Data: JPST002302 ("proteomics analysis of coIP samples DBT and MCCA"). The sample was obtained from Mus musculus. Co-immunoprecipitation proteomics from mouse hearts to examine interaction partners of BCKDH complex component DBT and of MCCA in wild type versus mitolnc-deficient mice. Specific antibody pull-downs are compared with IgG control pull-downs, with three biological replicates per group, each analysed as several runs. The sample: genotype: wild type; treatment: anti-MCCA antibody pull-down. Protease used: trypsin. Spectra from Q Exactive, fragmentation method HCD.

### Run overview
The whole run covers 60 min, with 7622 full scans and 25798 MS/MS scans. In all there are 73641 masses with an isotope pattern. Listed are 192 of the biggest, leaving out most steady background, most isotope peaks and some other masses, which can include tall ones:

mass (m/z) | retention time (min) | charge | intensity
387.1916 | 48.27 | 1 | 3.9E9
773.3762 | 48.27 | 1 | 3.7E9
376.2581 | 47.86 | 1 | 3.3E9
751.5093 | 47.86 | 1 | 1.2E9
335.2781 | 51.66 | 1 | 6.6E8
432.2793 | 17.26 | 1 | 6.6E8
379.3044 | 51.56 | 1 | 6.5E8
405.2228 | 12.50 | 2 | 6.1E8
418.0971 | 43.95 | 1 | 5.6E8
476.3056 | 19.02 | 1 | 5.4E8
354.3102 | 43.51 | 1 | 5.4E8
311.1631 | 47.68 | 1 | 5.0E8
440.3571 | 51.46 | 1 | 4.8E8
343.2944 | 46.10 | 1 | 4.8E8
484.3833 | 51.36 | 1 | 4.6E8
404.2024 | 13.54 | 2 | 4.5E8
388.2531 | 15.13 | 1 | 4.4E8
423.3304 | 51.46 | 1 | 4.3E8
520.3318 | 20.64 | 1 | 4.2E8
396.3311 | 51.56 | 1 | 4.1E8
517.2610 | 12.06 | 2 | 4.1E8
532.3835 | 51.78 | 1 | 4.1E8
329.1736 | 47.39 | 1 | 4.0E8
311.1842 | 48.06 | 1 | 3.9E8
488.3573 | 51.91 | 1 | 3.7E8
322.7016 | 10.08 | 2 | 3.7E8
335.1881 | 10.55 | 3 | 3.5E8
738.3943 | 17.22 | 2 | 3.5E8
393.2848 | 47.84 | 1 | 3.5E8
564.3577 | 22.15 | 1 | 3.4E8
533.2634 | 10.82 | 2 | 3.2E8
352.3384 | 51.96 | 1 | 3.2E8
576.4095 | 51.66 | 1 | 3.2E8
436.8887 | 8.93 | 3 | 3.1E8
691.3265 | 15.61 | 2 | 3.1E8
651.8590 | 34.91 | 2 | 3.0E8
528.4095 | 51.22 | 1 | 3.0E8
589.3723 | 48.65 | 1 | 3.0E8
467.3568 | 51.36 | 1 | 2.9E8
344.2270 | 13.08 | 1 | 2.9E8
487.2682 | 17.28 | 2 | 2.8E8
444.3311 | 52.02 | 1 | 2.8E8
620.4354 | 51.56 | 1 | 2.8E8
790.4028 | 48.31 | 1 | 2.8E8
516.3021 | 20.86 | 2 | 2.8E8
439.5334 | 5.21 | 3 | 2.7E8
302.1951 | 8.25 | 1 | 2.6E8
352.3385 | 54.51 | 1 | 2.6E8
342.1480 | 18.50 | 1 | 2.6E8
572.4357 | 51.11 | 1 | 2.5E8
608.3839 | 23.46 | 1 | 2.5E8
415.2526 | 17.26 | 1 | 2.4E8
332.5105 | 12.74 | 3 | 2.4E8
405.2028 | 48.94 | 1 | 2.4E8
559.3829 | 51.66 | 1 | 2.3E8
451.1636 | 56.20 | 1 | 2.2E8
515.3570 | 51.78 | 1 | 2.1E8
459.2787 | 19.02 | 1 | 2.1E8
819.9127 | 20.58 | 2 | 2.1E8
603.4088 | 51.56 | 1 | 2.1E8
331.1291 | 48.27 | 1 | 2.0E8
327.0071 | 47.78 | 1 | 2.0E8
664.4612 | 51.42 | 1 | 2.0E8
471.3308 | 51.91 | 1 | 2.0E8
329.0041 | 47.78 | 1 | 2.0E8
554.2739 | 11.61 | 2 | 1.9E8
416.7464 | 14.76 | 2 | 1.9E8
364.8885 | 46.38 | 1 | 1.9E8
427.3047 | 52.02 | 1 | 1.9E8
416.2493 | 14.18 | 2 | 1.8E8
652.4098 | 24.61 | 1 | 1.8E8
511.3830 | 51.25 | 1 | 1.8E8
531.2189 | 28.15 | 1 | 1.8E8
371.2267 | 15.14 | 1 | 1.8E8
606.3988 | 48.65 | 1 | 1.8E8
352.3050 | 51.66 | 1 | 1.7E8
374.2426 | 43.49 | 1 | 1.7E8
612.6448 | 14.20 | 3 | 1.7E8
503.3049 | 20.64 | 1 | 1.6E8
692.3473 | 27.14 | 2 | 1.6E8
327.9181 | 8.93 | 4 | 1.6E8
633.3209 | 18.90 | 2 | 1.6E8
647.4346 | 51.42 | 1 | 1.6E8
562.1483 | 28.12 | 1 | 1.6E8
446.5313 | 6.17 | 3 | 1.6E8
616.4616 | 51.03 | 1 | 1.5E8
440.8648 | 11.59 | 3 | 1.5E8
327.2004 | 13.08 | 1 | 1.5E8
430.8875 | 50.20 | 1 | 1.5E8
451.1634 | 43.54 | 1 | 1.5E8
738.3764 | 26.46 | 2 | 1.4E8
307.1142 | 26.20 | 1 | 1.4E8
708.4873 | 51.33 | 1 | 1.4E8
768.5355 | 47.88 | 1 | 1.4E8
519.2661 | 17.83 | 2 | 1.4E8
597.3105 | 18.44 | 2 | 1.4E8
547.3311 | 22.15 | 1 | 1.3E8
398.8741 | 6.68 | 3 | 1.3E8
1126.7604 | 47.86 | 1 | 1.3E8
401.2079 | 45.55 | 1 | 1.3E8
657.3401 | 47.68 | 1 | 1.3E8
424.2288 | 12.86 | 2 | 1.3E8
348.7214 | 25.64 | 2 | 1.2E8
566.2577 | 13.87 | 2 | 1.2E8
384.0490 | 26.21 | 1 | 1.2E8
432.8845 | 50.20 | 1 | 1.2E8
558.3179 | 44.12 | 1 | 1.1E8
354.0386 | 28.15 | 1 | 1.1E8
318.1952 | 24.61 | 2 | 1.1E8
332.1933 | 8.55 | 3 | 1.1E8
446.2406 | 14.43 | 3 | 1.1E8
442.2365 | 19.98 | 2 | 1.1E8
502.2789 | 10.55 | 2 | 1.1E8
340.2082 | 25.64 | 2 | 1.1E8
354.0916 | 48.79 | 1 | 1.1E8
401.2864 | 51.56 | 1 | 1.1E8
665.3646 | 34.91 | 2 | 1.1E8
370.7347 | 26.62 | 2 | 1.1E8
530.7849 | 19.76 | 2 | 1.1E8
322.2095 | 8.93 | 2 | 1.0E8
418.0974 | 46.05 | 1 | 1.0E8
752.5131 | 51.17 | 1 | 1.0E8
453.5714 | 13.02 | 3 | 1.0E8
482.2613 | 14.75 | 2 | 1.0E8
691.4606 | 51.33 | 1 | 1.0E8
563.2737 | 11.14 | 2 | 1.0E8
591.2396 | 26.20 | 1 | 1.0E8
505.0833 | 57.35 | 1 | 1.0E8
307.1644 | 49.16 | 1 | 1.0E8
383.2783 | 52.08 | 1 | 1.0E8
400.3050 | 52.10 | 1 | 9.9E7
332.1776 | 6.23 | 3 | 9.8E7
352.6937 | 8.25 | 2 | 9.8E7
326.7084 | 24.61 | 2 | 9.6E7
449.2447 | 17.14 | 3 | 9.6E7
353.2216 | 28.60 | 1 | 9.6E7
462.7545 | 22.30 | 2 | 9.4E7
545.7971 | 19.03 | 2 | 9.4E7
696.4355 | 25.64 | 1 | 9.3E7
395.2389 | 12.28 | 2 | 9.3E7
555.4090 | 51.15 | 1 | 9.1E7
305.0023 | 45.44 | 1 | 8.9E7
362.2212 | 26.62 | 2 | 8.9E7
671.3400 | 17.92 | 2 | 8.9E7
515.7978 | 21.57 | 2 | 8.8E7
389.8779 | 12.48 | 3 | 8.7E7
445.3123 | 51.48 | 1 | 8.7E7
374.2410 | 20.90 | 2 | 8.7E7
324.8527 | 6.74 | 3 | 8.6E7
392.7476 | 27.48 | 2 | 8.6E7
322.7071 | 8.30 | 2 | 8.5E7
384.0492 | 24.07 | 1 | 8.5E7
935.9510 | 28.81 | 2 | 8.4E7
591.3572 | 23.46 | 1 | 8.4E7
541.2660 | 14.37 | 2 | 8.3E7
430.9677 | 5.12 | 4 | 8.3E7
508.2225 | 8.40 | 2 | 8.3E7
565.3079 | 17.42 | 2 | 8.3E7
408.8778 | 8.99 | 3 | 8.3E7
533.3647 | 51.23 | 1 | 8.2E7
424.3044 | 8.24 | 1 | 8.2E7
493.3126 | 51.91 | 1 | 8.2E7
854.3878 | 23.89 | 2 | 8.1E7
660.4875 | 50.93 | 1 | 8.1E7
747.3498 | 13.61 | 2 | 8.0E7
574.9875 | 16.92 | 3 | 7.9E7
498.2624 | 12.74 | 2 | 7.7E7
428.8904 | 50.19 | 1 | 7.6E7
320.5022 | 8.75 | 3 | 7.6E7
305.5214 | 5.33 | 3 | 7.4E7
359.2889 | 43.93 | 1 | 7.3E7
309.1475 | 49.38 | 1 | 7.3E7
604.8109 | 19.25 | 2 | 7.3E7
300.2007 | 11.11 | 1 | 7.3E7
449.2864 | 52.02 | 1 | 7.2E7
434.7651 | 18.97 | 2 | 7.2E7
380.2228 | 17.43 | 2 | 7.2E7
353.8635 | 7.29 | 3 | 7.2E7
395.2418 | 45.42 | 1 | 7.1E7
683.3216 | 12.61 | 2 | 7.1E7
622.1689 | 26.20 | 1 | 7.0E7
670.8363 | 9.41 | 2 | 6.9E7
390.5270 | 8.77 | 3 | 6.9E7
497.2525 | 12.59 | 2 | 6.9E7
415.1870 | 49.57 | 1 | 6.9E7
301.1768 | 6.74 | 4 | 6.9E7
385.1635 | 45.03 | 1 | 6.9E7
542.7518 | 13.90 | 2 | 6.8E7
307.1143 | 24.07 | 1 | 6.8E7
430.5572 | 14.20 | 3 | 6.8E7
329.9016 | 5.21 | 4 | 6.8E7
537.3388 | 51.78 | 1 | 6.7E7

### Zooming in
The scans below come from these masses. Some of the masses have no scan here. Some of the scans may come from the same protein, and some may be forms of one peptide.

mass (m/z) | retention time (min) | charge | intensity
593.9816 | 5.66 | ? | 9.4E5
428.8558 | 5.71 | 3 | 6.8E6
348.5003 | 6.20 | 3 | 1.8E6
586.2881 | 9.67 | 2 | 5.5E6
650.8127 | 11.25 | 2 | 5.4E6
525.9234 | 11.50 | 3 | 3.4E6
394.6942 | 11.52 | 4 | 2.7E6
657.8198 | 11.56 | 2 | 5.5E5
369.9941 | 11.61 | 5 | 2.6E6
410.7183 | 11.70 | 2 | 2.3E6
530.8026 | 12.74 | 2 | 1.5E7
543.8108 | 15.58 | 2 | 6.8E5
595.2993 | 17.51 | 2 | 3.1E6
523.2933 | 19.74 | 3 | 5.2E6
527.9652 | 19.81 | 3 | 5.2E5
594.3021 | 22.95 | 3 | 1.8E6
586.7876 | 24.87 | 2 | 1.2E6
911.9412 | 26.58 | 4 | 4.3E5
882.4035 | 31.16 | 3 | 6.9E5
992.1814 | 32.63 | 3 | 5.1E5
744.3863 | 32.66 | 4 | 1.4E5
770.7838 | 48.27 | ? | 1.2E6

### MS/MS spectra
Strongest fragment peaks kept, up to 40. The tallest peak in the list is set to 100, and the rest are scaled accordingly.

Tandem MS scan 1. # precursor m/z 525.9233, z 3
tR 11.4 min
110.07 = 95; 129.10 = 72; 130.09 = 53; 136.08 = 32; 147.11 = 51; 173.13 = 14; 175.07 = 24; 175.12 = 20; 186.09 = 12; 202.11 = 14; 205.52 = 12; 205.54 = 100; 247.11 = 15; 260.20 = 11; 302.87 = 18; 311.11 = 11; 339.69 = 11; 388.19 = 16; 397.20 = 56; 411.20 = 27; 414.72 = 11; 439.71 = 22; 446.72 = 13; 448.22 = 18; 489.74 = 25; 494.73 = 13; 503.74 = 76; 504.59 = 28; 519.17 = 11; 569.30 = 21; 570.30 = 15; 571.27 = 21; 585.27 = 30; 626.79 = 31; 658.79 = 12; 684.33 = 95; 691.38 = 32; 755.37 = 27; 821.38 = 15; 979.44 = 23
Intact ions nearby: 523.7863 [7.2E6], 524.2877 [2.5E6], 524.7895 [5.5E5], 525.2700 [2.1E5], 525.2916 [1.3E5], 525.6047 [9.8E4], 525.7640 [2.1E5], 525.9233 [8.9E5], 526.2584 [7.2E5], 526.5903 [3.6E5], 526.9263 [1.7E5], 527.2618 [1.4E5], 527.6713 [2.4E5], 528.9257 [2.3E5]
Proposed sequence: DSLRPDHGQYM(ox)IK
Reliability: high
From: Titin (Ttn, A2ASS6)
Labelled peaks:
- y1+, 147.11
- y2+, 260.20
- y4+, 570.30
- y6+, 755.37
- y7++, 446.72
- b5+, 569.30
- b6+, 684.33
- b7+, 821.38
- b7++, 411.20
- b8++, 439.71
- b9++, 503.74
- b10++, 585.27
- b11++, 658.79
- y1-H2O+, 129.10
- y1-NH3+, 130.09
- y6-CH4SO+, 691.38
- y7-CH4SO++, 414.72
- b9-H2O++, 494.73
- a2+, 175.07
- p-CH4SO+++, 504.59
- internal GQ, 186.09
- internal YM(ox), 311.11
- immonium H, 110.07
- immonium Y, 136.08

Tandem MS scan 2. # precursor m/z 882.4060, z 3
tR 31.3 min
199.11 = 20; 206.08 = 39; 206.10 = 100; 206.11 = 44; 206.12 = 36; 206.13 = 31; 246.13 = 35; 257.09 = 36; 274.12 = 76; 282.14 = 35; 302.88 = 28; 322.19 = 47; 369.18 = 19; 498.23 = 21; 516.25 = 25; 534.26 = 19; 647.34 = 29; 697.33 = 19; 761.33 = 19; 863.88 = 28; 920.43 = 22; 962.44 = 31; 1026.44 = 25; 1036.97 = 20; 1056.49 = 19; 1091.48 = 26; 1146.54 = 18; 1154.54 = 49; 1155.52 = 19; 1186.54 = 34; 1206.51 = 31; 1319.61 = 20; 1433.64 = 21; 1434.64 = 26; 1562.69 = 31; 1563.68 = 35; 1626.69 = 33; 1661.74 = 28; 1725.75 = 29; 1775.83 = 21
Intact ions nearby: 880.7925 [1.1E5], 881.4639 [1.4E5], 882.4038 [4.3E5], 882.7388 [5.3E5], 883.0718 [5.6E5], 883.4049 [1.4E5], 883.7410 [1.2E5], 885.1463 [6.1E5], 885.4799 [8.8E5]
Proposed sequence: LC(cam)PTTSFLVENLDEHQM(ox)YEFR
Reliability: fairly high
From: Titin (Ttn, A2ASS6)
Labelled peaks:
- y2+, 322.19
- y5+, 761.33
- y7+, 1026.44
- y12+, 1626.69
- y13+, 1725.75
- y16++, 1036.97
- y19++, 1186.54
- b2+, 274.12
- y5-CH4SO+, 697.33
- y7-CH4SO+, 962.44
- y8-CH4SO+, 1091.48
- y9-CH4SO+, 1206.51
- y10-CH4SO+, 1319.61
- y11-CH4SO+, 1433.64
- y12-CH4SO+, 1562.69
- y13-CH4SO+, 1661.74
- y19-CH4SO++, 1154.54
- a2+, 246.13
- internal PTTSF, 534.26
- internal PTTSFL, 647.34
- y11-CH4SO+ 13C, 1434.64
- y12-CH4SO+ 13C, 1563.68

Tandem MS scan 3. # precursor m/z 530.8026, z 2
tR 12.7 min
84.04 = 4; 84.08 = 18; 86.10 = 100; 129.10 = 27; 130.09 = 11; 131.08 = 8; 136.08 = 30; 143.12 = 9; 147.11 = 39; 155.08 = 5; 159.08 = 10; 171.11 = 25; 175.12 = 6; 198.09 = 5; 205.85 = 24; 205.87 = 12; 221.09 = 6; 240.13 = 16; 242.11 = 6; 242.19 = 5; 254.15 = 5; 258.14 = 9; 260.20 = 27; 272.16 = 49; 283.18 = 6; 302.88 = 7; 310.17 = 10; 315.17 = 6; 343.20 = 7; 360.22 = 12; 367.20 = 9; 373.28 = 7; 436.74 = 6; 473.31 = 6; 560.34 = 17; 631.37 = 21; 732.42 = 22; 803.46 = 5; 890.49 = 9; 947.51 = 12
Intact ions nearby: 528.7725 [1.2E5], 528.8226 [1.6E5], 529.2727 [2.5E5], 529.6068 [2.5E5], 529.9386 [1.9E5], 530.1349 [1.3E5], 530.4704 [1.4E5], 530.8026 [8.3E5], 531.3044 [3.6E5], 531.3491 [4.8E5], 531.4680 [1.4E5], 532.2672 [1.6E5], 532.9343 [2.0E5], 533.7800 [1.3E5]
Proposed sequence: LGSATASINVK
Reliability: high
From: Titin (Ttn, A2ASS6)
Labelled peaks:
- y1+, 147.11
- y3+, 360.22
- y4+, 473.31
- y5+, 560.34
- y6+, 631.37
- y7+, 732.42
- y8+, 803.46
- y9+, 890.49
- y10+, 947.51
- b2+, 171.11
- b3+, 258.14
- y1-H2O+, 129.10
- y1-NH3+, 130.09
- y3-NH3+, 343.20
- y5-NH3++, 272.16
- y9-H2O++, 436.74
- b3-H2O+, 240.13
- a2+, 143.12
- internal SA-CO, 131.08
- internal SA, 159.08
- internal SIN, 315.17
- immonium K-NH3, 84.08
- immonium L/I, 86.10

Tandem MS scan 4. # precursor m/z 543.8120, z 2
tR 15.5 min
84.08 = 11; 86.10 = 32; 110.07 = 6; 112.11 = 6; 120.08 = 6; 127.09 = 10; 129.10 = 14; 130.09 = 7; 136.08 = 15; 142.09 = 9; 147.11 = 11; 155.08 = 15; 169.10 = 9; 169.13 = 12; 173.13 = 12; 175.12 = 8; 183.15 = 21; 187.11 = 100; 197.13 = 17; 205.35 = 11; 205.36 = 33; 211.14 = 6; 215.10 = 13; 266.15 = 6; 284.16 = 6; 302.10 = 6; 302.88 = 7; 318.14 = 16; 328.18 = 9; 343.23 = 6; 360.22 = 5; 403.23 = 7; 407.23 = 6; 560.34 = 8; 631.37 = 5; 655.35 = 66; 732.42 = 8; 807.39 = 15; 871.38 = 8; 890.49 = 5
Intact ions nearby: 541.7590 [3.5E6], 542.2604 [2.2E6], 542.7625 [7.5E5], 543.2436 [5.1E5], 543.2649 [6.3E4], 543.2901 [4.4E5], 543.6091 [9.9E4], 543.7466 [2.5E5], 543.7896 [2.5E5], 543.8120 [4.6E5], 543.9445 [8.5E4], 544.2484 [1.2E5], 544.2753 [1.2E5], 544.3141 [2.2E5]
Compared with scan 3, the neutral mass is about 26.02 Da heavier. The peaks in common include that scan's y1+, y3+, y5+, y6+, y7+ and y9+. Shifted by that mass: that scan's b2+ to 197.13, b3+ to 284.16.
Proposed sequence: (+26)-LGSATASINVK
Reliability: fairly high
From: Titin (Ttn, A2ASS6)
Labelled peaks:
- y1+, 147.11
- y3+, 360.22
- y5+, 560.34
- y6+, 631.37
- y7+, 732.42
- y9+, 890.49
- b2+, 197.13
- b3+, 284.16
- y1-H2O+, 129.10
- y1-NH3+, 130.09
- b3-H2O+, 266.15
- a1+, 112.11
- a2+, 169.13
- immonium K-NH3, 84.08
- immonium L/I, 86.10

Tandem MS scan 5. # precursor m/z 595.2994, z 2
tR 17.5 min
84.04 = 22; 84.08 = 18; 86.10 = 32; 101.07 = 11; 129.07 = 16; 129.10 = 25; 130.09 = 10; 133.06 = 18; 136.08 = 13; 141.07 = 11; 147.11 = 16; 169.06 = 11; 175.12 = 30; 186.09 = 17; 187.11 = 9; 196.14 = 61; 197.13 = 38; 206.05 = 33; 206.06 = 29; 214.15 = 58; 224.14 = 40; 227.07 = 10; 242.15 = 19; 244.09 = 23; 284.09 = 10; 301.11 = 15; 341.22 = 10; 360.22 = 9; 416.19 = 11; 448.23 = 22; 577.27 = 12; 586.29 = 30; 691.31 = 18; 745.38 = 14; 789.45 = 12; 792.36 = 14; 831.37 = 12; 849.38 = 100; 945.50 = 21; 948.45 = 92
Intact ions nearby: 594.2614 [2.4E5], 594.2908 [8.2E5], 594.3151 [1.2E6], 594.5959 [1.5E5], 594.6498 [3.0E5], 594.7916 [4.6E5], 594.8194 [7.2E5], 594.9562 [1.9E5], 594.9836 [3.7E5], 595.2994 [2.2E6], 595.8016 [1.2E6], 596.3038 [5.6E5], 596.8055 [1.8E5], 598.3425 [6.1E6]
Proposed sequence: QLVGTNEWSR
Reliability: high
From: Titin (Ttn, A2ASS6)
Labelled peaks:
- y1+, 175.12
- y3+, 448.23
- y4+, 577.27
- y5+, 691.31
- y6+, 792.36
- y7+, 849.38
- y8+, 948.45
- b2+, 242.15
- b3+, 341.22
- y7-H2O+, 831.37
- y7-H2O++, 416.19
- b2-H2O+, 224.14
- a1+, 101.07
- a2+, 214.15
- p-H2O++, 586.29
- internal NE, 244.09
- immonium E-H2O, 84.04
- immonium L/I, 86.10

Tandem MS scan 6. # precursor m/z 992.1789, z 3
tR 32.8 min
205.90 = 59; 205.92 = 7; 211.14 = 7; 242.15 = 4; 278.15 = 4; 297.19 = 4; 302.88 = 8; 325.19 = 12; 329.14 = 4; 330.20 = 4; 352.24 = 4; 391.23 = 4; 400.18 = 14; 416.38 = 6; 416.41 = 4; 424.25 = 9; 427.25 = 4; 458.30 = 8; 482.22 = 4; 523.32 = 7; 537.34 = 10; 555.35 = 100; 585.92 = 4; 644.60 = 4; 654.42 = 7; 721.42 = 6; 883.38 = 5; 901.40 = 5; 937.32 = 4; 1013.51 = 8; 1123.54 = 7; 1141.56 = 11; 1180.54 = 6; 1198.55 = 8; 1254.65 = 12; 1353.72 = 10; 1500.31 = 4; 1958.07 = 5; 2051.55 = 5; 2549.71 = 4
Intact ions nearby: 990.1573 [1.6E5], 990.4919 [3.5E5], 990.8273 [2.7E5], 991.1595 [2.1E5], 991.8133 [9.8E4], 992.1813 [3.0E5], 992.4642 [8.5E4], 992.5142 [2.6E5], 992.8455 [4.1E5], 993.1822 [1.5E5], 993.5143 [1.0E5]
Proposed sequence: AVNDVGESEPSLPLNVVIQDDEVPPTIK
Reliability: fairly high
From: Titin (Ttn, A2ASS6)
Labelled peaks:
- y4+, 458.30
- y5+, 555.35
- y6+, 654.42
- y9+, 1013.51
- y10+, 1141.56
- y11+, 1254.65
- y12+, 1353.72
- b4+, 400.18
- b9+, 901.40
- b12+, 1198.55
- y5-H2O+, 537.34
- b5-NH3+, 482.22
- b9-H2O+, 883.38
- b12-H2O+, 1180.54
- internal LP, 211.14
- internal IQ, 242.15
- internal PLN, 325.19
- internal VND, 329.14
- internal PLNV, 424.25
- internal PLNVV, 523.32

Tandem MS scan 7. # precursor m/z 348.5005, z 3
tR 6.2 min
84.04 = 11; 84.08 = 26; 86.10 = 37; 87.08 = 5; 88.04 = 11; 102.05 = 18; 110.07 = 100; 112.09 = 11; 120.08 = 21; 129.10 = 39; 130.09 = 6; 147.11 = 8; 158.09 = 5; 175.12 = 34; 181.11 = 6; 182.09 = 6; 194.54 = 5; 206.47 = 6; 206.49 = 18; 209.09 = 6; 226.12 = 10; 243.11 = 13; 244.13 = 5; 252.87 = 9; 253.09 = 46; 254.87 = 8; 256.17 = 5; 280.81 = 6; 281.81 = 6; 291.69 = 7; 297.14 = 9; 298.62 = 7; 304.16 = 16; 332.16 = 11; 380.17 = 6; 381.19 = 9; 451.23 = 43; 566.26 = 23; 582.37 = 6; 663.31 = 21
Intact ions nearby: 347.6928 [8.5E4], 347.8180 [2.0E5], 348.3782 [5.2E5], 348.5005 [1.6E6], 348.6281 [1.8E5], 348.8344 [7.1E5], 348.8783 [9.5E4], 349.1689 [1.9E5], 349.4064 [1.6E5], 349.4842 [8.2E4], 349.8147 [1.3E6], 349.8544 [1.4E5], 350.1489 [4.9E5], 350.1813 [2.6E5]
Proposed sequence: HDKPDFER
Reliability: high
From: Titin (Ttn, A2ASS6)
Labelled peaks:
- y1+, 175.12
- y2+, 304.16
- y3+, 451.23
- y3++, 226.12
- y4+, 566.26
- y5+, 663.31
- y5++, 332.16
- b2+, 253.09
- b3+, 381.19
- b5++, 297.14
- y1-NH3+, 158.09
- b3-H2O++, 182.09
- internal DK, 244.13
- immonium E-H2O, 84.04
- immonium K-NH3, 84.08
- immonium D, 88.04
- immonium E, 102.05
- immonium H, 110.07
- immonium R-NH3, 112.09
- immonium F, 120.08

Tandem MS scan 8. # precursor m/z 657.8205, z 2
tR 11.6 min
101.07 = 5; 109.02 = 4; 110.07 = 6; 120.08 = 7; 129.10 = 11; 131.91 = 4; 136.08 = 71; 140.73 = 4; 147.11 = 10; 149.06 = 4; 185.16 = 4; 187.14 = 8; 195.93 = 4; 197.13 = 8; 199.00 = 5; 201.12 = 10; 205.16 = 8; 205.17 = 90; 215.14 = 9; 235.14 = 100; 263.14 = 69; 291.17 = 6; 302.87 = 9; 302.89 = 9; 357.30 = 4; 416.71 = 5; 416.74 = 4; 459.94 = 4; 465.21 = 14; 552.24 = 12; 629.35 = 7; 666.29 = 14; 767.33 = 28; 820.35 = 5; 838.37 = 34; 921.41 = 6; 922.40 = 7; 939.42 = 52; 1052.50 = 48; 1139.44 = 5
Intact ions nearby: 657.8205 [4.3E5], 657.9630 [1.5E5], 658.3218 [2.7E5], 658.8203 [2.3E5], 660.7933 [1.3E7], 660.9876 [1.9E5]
Proposed sequence: YVITATNSC(pam)GSK
Reliability: fairly high
From: Titin (Ttn, A2ASS6)
Labelled peaks:
- y1+, 147.11
- y3+, 291.17
- y4+, 465.21
- y5+, 552.24
- y6+, 666.29
- y7+, 767.33
- y8+, 838.37
- y9+, 939.42
- y10+, 1052.50
- b2+, 263.14
- y1-H2O+, 129.10
- y8-H2O+, 820.35
- y9-H2O+, 921.41
- a2+, 235.14
- internal IT-CO, 187.14
- internal IT-H2O, 197.13
- internal IT, 215.14
- immonium Y, 136.08
- y9-H2O+ 13C, 922.40

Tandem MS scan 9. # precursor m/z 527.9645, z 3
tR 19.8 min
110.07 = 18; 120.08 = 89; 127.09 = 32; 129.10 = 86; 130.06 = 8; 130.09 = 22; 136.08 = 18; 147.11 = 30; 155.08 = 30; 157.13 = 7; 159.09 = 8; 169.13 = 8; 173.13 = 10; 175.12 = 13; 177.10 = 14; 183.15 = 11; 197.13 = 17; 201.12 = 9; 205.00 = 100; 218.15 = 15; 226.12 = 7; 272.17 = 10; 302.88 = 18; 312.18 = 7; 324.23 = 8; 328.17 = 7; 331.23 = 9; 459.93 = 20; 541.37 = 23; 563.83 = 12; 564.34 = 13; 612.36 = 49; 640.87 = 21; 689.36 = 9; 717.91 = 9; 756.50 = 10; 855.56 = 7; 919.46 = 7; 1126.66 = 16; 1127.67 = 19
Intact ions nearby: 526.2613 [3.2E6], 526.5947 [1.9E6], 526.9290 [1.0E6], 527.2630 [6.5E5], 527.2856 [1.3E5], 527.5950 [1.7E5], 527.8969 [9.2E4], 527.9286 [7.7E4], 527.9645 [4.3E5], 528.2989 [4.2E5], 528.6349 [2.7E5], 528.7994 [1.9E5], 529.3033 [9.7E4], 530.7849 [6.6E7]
Proposed sequence: FGPGPPC(pam)VSKPLLAK
Reliability: medium
From: Titin (Ttn, A2ASS6), if the peptide is right
Labelled peaks:
- y1+, 147.11
- y2+, 218.15
- y3+, 331.23
- y5+, 541.37
- y7+, 756.50
- y8+, 855.56
- y10+, 1126.66
- y10++, 563.83
- y11++, 612.36
- y12++, 640.87
- y13+++, 459.93
- y14++, 717.91
- y1-H2O+, 129.10
- y1-NH3+, 130.09
- y2-NH3+, 201.12
- a2+, 177.10
- internal GP-CO, 127.09
- internal GP, 155.08
- internal PLL, 324.23
- immonium F, 120.08
- y10++ 13C, 564.34
- y10+ 13C, 1127.67

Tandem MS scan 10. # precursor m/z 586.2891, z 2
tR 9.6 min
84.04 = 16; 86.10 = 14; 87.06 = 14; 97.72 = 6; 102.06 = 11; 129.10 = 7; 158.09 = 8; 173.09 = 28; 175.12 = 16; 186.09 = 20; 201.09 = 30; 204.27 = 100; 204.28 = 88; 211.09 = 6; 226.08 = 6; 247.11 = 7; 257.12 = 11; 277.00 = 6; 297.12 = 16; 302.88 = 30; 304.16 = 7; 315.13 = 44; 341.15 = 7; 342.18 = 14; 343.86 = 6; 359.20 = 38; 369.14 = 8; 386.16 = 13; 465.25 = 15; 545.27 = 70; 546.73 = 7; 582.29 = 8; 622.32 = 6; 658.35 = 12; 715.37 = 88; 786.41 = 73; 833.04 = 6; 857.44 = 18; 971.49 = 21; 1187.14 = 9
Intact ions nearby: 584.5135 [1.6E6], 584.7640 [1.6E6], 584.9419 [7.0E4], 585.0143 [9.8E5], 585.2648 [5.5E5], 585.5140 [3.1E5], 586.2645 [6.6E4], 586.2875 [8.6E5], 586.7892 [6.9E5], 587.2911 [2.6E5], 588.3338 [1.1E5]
Proposed sequence: AENAAGIGEPSR
Reliability: high
From: Titin (Ttn, A2ASS6)
Labelled peaks:
- y1+, 175.12
- y3+, 359.20
- y5+, 545.27
- y6+, 658.35
- y7+, 715.37
- y8+, 786.41
- y9+, 857.44
- y10+, 971.49
- b2+, 201.09
- b3+, 315.13
- b4+, 386.16
- y1-NH3+, 158.09
- y3-NH3+, 342.18
- b3-H2O+, 297.12
- b4-NH3+, 369.14
- a2+, 173.09
- internal NA, 186.09
- internal NAA, 257.12
- immonium E-H2O, 84.04
- immonium L/I, 86.10
- immonium N, 87.06
- immonium E, 102.06

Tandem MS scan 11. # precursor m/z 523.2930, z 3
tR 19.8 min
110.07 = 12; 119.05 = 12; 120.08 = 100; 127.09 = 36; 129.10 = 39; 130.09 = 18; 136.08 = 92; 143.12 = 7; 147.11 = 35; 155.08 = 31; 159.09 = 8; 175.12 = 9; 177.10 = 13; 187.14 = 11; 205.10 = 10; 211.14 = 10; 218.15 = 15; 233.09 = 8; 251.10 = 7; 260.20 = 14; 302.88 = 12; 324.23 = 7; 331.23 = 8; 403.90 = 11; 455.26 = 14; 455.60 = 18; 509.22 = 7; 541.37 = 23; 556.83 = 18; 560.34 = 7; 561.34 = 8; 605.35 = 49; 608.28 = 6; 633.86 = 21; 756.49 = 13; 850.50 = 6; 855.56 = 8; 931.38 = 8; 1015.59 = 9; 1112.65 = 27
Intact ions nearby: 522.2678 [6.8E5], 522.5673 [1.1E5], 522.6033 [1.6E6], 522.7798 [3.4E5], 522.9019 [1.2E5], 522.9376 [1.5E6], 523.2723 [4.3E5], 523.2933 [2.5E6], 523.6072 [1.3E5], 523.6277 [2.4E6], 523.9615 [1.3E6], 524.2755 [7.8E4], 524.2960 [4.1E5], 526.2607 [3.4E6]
Proposed sequence: FGPGPPC(cam)VSKPLLAK
Reliability: high
From: Titin (Ttn, A2ASS6)
Labelled peaks:
- y1+, 147.11
- y2+, 218.15
- y3+, 331.23
- y5+, 541.37
- y7+, 756.49
- y8+, 855.56
- y9+, 1015.59
- y10+, 1112.65
- y10++, 556.83
- y11++, 605.35
- y12++, 633.86
- y13+++, 455.26
- b2+, 205.10
- y1-H2O+, 129.10
- y1-NH3+, 130.09
- a2+, 177.10
- internal GP-CO, 127.09
- internal GP, 155.08
- internal PL, 211.14
- internal PLL, 324.23
- internal PGPPC(cam), 509.22
- internal PGPPC(cam)V, 608.28
- immonium F, 120.08
- y13+++ 13C, 455.60

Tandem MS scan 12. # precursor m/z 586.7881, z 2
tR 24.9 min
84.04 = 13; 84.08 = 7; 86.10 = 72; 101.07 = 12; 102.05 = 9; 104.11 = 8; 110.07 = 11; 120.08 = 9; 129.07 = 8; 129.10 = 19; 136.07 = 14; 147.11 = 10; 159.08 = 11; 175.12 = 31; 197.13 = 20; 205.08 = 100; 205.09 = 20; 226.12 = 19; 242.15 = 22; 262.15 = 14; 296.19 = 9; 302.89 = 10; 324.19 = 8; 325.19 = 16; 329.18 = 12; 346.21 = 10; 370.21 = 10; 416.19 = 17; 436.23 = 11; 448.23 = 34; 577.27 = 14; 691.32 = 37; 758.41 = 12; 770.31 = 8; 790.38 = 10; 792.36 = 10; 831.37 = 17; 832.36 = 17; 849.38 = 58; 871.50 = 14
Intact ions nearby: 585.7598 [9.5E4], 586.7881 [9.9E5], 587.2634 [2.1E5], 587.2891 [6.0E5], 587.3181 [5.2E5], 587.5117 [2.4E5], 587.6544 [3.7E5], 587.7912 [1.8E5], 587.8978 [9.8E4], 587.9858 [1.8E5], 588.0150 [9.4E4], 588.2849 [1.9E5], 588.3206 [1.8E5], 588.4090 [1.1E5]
Compared with scan 5, this peptide measures about 17.02 Da lighter. The peaks in common include scan 5's y1+, y3+, y4+, y5+, y6+ and y7+. Shifted by that mass: scan 5's b3+ to 324.19.
Proposed sequence: (pyro)-QLVGTNEWSR
Reliability: high
From: Titin (Ttn, A2ASS6)
Labelled peaks:
- y1+, 175.12
- y2+, 262.15
- y3+, 448.23
- y4+, 577.27
- y5+, 691.32
- y6+, 792.36
- y7+, 849.38
- b3+, 324.19
- y7-H2O+, 831.37
- y7-NH3+, 832.36
- y7-H2O++, 416.19
- a1+, 84.04
- a2+, 197.13
- a3+, 296.19
- internal GT, 159.08
- immonium L/I, 86.10
- immonium Q, 101.07
- immonium E, 102.05
Probably co-isolated: HQGLPQEVLNENLLR (3+), giving b4+ 436.23, y6+ 758.41, b7+ 790.38, y7+ 871.50

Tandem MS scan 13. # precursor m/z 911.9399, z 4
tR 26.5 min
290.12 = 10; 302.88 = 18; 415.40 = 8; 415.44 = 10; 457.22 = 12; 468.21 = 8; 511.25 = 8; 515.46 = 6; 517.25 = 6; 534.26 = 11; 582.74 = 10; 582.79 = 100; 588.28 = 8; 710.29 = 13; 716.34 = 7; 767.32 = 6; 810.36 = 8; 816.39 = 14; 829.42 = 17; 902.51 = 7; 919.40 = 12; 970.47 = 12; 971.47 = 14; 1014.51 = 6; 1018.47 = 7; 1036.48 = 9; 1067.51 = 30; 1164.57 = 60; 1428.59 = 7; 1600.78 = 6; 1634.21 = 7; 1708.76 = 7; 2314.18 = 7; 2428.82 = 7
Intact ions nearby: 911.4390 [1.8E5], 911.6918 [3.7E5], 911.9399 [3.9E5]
Proposed sequence: AM(ox)AINAAGIGPPSEPSDPAVAGDPIYPPGPPSC(cam)PEVK via the M+2 peak
Reliability: fairly high
From: Titin (Ttn, A2ASS6)
Labelled peaks:
- y7+, 816.39
- y8++, 457.22
- y9+, 970.47
- y10+, 1067.51
- y10++, 534.26
- y11+, 1164.57
- y11++, 582.79
- b3+, 290.12
- b5+, 517.25
- b6+, 588.28
- b8+, 716.34
- b9+, 829.42
- internal PSDPA, 468.21
- internal PAVAGD, 511.25
- y9+ 13C, 971.47

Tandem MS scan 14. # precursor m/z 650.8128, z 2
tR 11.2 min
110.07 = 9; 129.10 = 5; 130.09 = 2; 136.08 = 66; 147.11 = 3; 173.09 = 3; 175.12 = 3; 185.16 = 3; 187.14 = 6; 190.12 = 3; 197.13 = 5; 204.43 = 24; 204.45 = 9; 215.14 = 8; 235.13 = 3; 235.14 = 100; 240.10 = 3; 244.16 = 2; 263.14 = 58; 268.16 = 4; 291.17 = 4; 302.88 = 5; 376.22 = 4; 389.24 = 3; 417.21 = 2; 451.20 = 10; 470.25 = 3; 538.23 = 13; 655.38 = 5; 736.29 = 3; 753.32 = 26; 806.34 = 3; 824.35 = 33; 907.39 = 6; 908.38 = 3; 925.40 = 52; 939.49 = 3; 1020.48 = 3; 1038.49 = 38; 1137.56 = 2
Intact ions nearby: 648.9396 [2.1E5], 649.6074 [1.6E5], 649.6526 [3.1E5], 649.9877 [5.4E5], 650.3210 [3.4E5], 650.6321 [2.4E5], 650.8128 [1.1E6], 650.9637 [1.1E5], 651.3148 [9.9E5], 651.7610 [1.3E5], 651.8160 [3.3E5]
Relative to scan 8, this peptide measures about 14.02 Da lighter. The peaks in common include that scan's b2+, y1+ and y3+. Shifted by that mass: that scan's y4+ to 451.20, y5+ to 538.23, y7+ to 753.32, y8+ to 824.35, y9+ to 925.40.
Proposed sequence: YVITATNSC(cam)GSK
Reliability: high
From: Titin (Ttn, A2ASS6)
Labelled peaks:
- y1+, 147.11
- y3+, 291.17
- y4+, 451.20
- y5+, 538.23
- y7+, 753.32
- y8+, 824.35
- y9+, 925.40
- y10+, 1038.49
- y11+, 1137.56
- b2+, 263.14
- b3+, 376.22
- y1-H2O+, 129.10
- y1-NH3+, 130.09
- y7-NH3+, 736.29
- y8-H2O+, 806.34
- y9-H2O+, 907.39
- y9-NH3+, 908.38
- y10-H2O+, 1020.48
- a2+, 235.14
- internal TA, 173.09
- internal IT-CO, 187.14
- internal IT-H2O, 197.13
- internal IT, 215.14
- immonium Y, 136.08

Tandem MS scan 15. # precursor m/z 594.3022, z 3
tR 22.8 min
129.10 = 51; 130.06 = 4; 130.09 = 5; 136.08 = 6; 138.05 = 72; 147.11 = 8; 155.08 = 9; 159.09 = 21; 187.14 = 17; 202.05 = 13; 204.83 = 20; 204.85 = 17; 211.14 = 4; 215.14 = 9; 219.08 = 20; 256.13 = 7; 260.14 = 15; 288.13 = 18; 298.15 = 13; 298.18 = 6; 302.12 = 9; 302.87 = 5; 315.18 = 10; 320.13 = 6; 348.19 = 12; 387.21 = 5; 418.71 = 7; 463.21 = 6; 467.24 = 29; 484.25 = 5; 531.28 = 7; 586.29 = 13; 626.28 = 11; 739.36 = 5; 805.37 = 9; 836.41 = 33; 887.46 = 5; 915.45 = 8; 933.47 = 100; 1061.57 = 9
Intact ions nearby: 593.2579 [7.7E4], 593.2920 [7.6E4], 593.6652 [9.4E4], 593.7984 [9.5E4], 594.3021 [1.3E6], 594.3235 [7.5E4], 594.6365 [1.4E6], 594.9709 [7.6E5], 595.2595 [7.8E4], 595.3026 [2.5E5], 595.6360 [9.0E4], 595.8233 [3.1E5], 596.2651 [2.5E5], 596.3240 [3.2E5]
Proposed sequence: AM(ox)TITWKPPLYDGGSK
Reliability: high
From: Titin (Ttn, A2ASS6)
Labelled peaks:
- y1+, 147.11
- y4+, 348.19
- y5+, 463.21
- y6+, 626.28
- y7+, 739.36
- y8+, 836.41
- y8++, 418.71
- y9+, 933.47
- y9++, 467.24
- y10+, 1061.57
- y10++, 531.28
- b2+, 219.08
- b3+, 320.13
- y1-H2O+, 129.10
- y1-NH3+, 130.09
- y9-H2O+, 915.45
- b2-CH4SO+, 155.08
- b3-CH4SO+, 256.13
- b3-H2O+, 302.12
- internal TI-CO, 187.14
- internal PL, 211.14
- internal TI, 215.14
- internal TW-CO, 260.14
- internal TW, 288.13
- internal WK, 315.18
- internal PPLYD, 586.29
- immonium Y, 136.08
- immonium W, 159.09

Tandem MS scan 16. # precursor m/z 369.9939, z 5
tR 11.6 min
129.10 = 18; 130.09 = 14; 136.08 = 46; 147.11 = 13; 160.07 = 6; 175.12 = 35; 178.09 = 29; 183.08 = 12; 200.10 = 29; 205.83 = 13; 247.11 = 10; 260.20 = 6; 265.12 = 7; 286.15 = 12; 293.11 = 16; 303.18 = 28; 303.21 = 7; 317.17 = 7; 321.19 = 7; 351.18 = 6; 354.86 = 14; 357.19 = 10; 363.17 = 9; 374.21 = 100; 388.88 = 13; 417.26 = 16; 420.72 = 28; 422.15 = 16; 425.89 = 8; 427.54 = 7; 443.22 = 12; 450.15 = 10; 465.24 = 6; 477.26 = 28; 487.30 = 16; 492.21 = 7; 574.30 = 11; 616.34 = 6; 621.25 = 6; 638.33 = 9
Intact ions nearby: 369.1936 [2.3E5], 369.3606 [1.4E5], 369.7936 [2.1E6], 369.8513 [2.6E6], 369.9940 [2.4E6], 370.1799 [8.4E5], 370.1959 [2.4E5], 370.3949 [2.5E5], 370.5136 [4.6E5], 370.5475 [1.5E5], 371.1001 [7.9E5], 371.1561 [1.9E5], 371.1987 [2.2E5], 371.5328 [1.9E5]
Proposed sequence: IRDSLRPDHGQYM(ox)IK via the M+1 peak
Reliability: medium
From: Titin (Ttn, A2ASS6), if the peptide is right
Labelled peaks:
- y1+, 147.11
- y2+, 260.20
- b8++, 477.26
- b10++, 574.30
- b11++, 638.33
- b11+++, 425.89
- y1-H2O+, 129.10
- y1-NH3+, 130.09
- immonium Y, 136.08

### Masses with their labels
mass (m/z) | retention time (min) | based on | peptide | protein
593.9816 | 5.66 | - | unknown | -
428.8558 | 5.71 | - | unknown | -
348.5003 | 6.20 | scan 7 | HDKPDFER | Ttn
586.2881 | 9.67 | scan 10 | AENAAGIGEPSR | Ttn
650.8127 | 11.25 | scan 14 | YVITATNSC(cam)GSK | Ttn
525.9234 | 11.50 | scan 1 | DSLRPDHGQYM(ox)IK | Ttn
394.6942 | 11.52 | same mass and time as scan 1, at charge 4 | DSLRPDHGQYM(ox)IK | Ttn
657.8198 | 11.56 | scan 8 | YVITATNSC(pam)GSK | Ttn
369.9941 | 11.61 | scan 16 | IRDSLRPDHGQYM(ox)IK via the M+1 peak (uncertain) | Ttn, if the peptide is right
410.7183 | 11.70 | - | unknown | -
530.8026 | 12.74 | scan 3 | LGSATASINVK | Ttn
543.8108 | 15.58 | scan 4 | (+26)-LGSATASINVK | Ttn
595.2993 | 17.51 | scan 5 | QLVGTNEWSR | Ttn
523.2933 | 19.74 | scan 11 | FGPGPPC(cam)VSKPLLAK | Ttn
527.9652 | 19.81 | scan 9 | FGPGPPC(pam)VSKPLLAK (uncertain) | Ttn, if the peptide is right
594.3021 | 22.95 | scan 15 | AM(ox)TITWKPPLYDGGSK | Ttn
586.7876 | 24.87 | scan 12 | (pyro)-QLVGTNEWSR | Ttn
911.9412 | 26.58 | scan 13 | AM(ox)AINAAGIGPPSEPSDPAVAGDPIYPPGPPSC(cam)PEVK via the M+2 peak | Ttn
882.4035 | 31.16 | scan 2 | LC(cam)PTTSFLVENLDEHQM(ox)YEFR | Ttn
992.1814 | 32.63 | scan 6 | AVNDVGESEPSLPLNVVIQDDEVPPTIK | Ttn
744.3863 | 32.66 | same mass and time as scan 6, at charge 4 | AVNDVGESEPSLPLNVVIQDDEVPPTIK | Ttn
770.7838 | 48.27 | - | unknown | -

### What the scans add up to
- Scans 1, 2, 3, 4, 5, 6, 7, 8, 10, 11, 12, 13, 14 and 15: 11 peptides of Titin (Ttn, A2ASS6). These scans cover residues 16254-16264, 16384-16399, 16445-16456, 16559-16571, 16672-16686, 16830-16839, 16963-16974, 17125-17132, 17137-17157, 17160-17187 and 17467-17503 of its 35213 residues. Scans 9 and 16 may belong here too.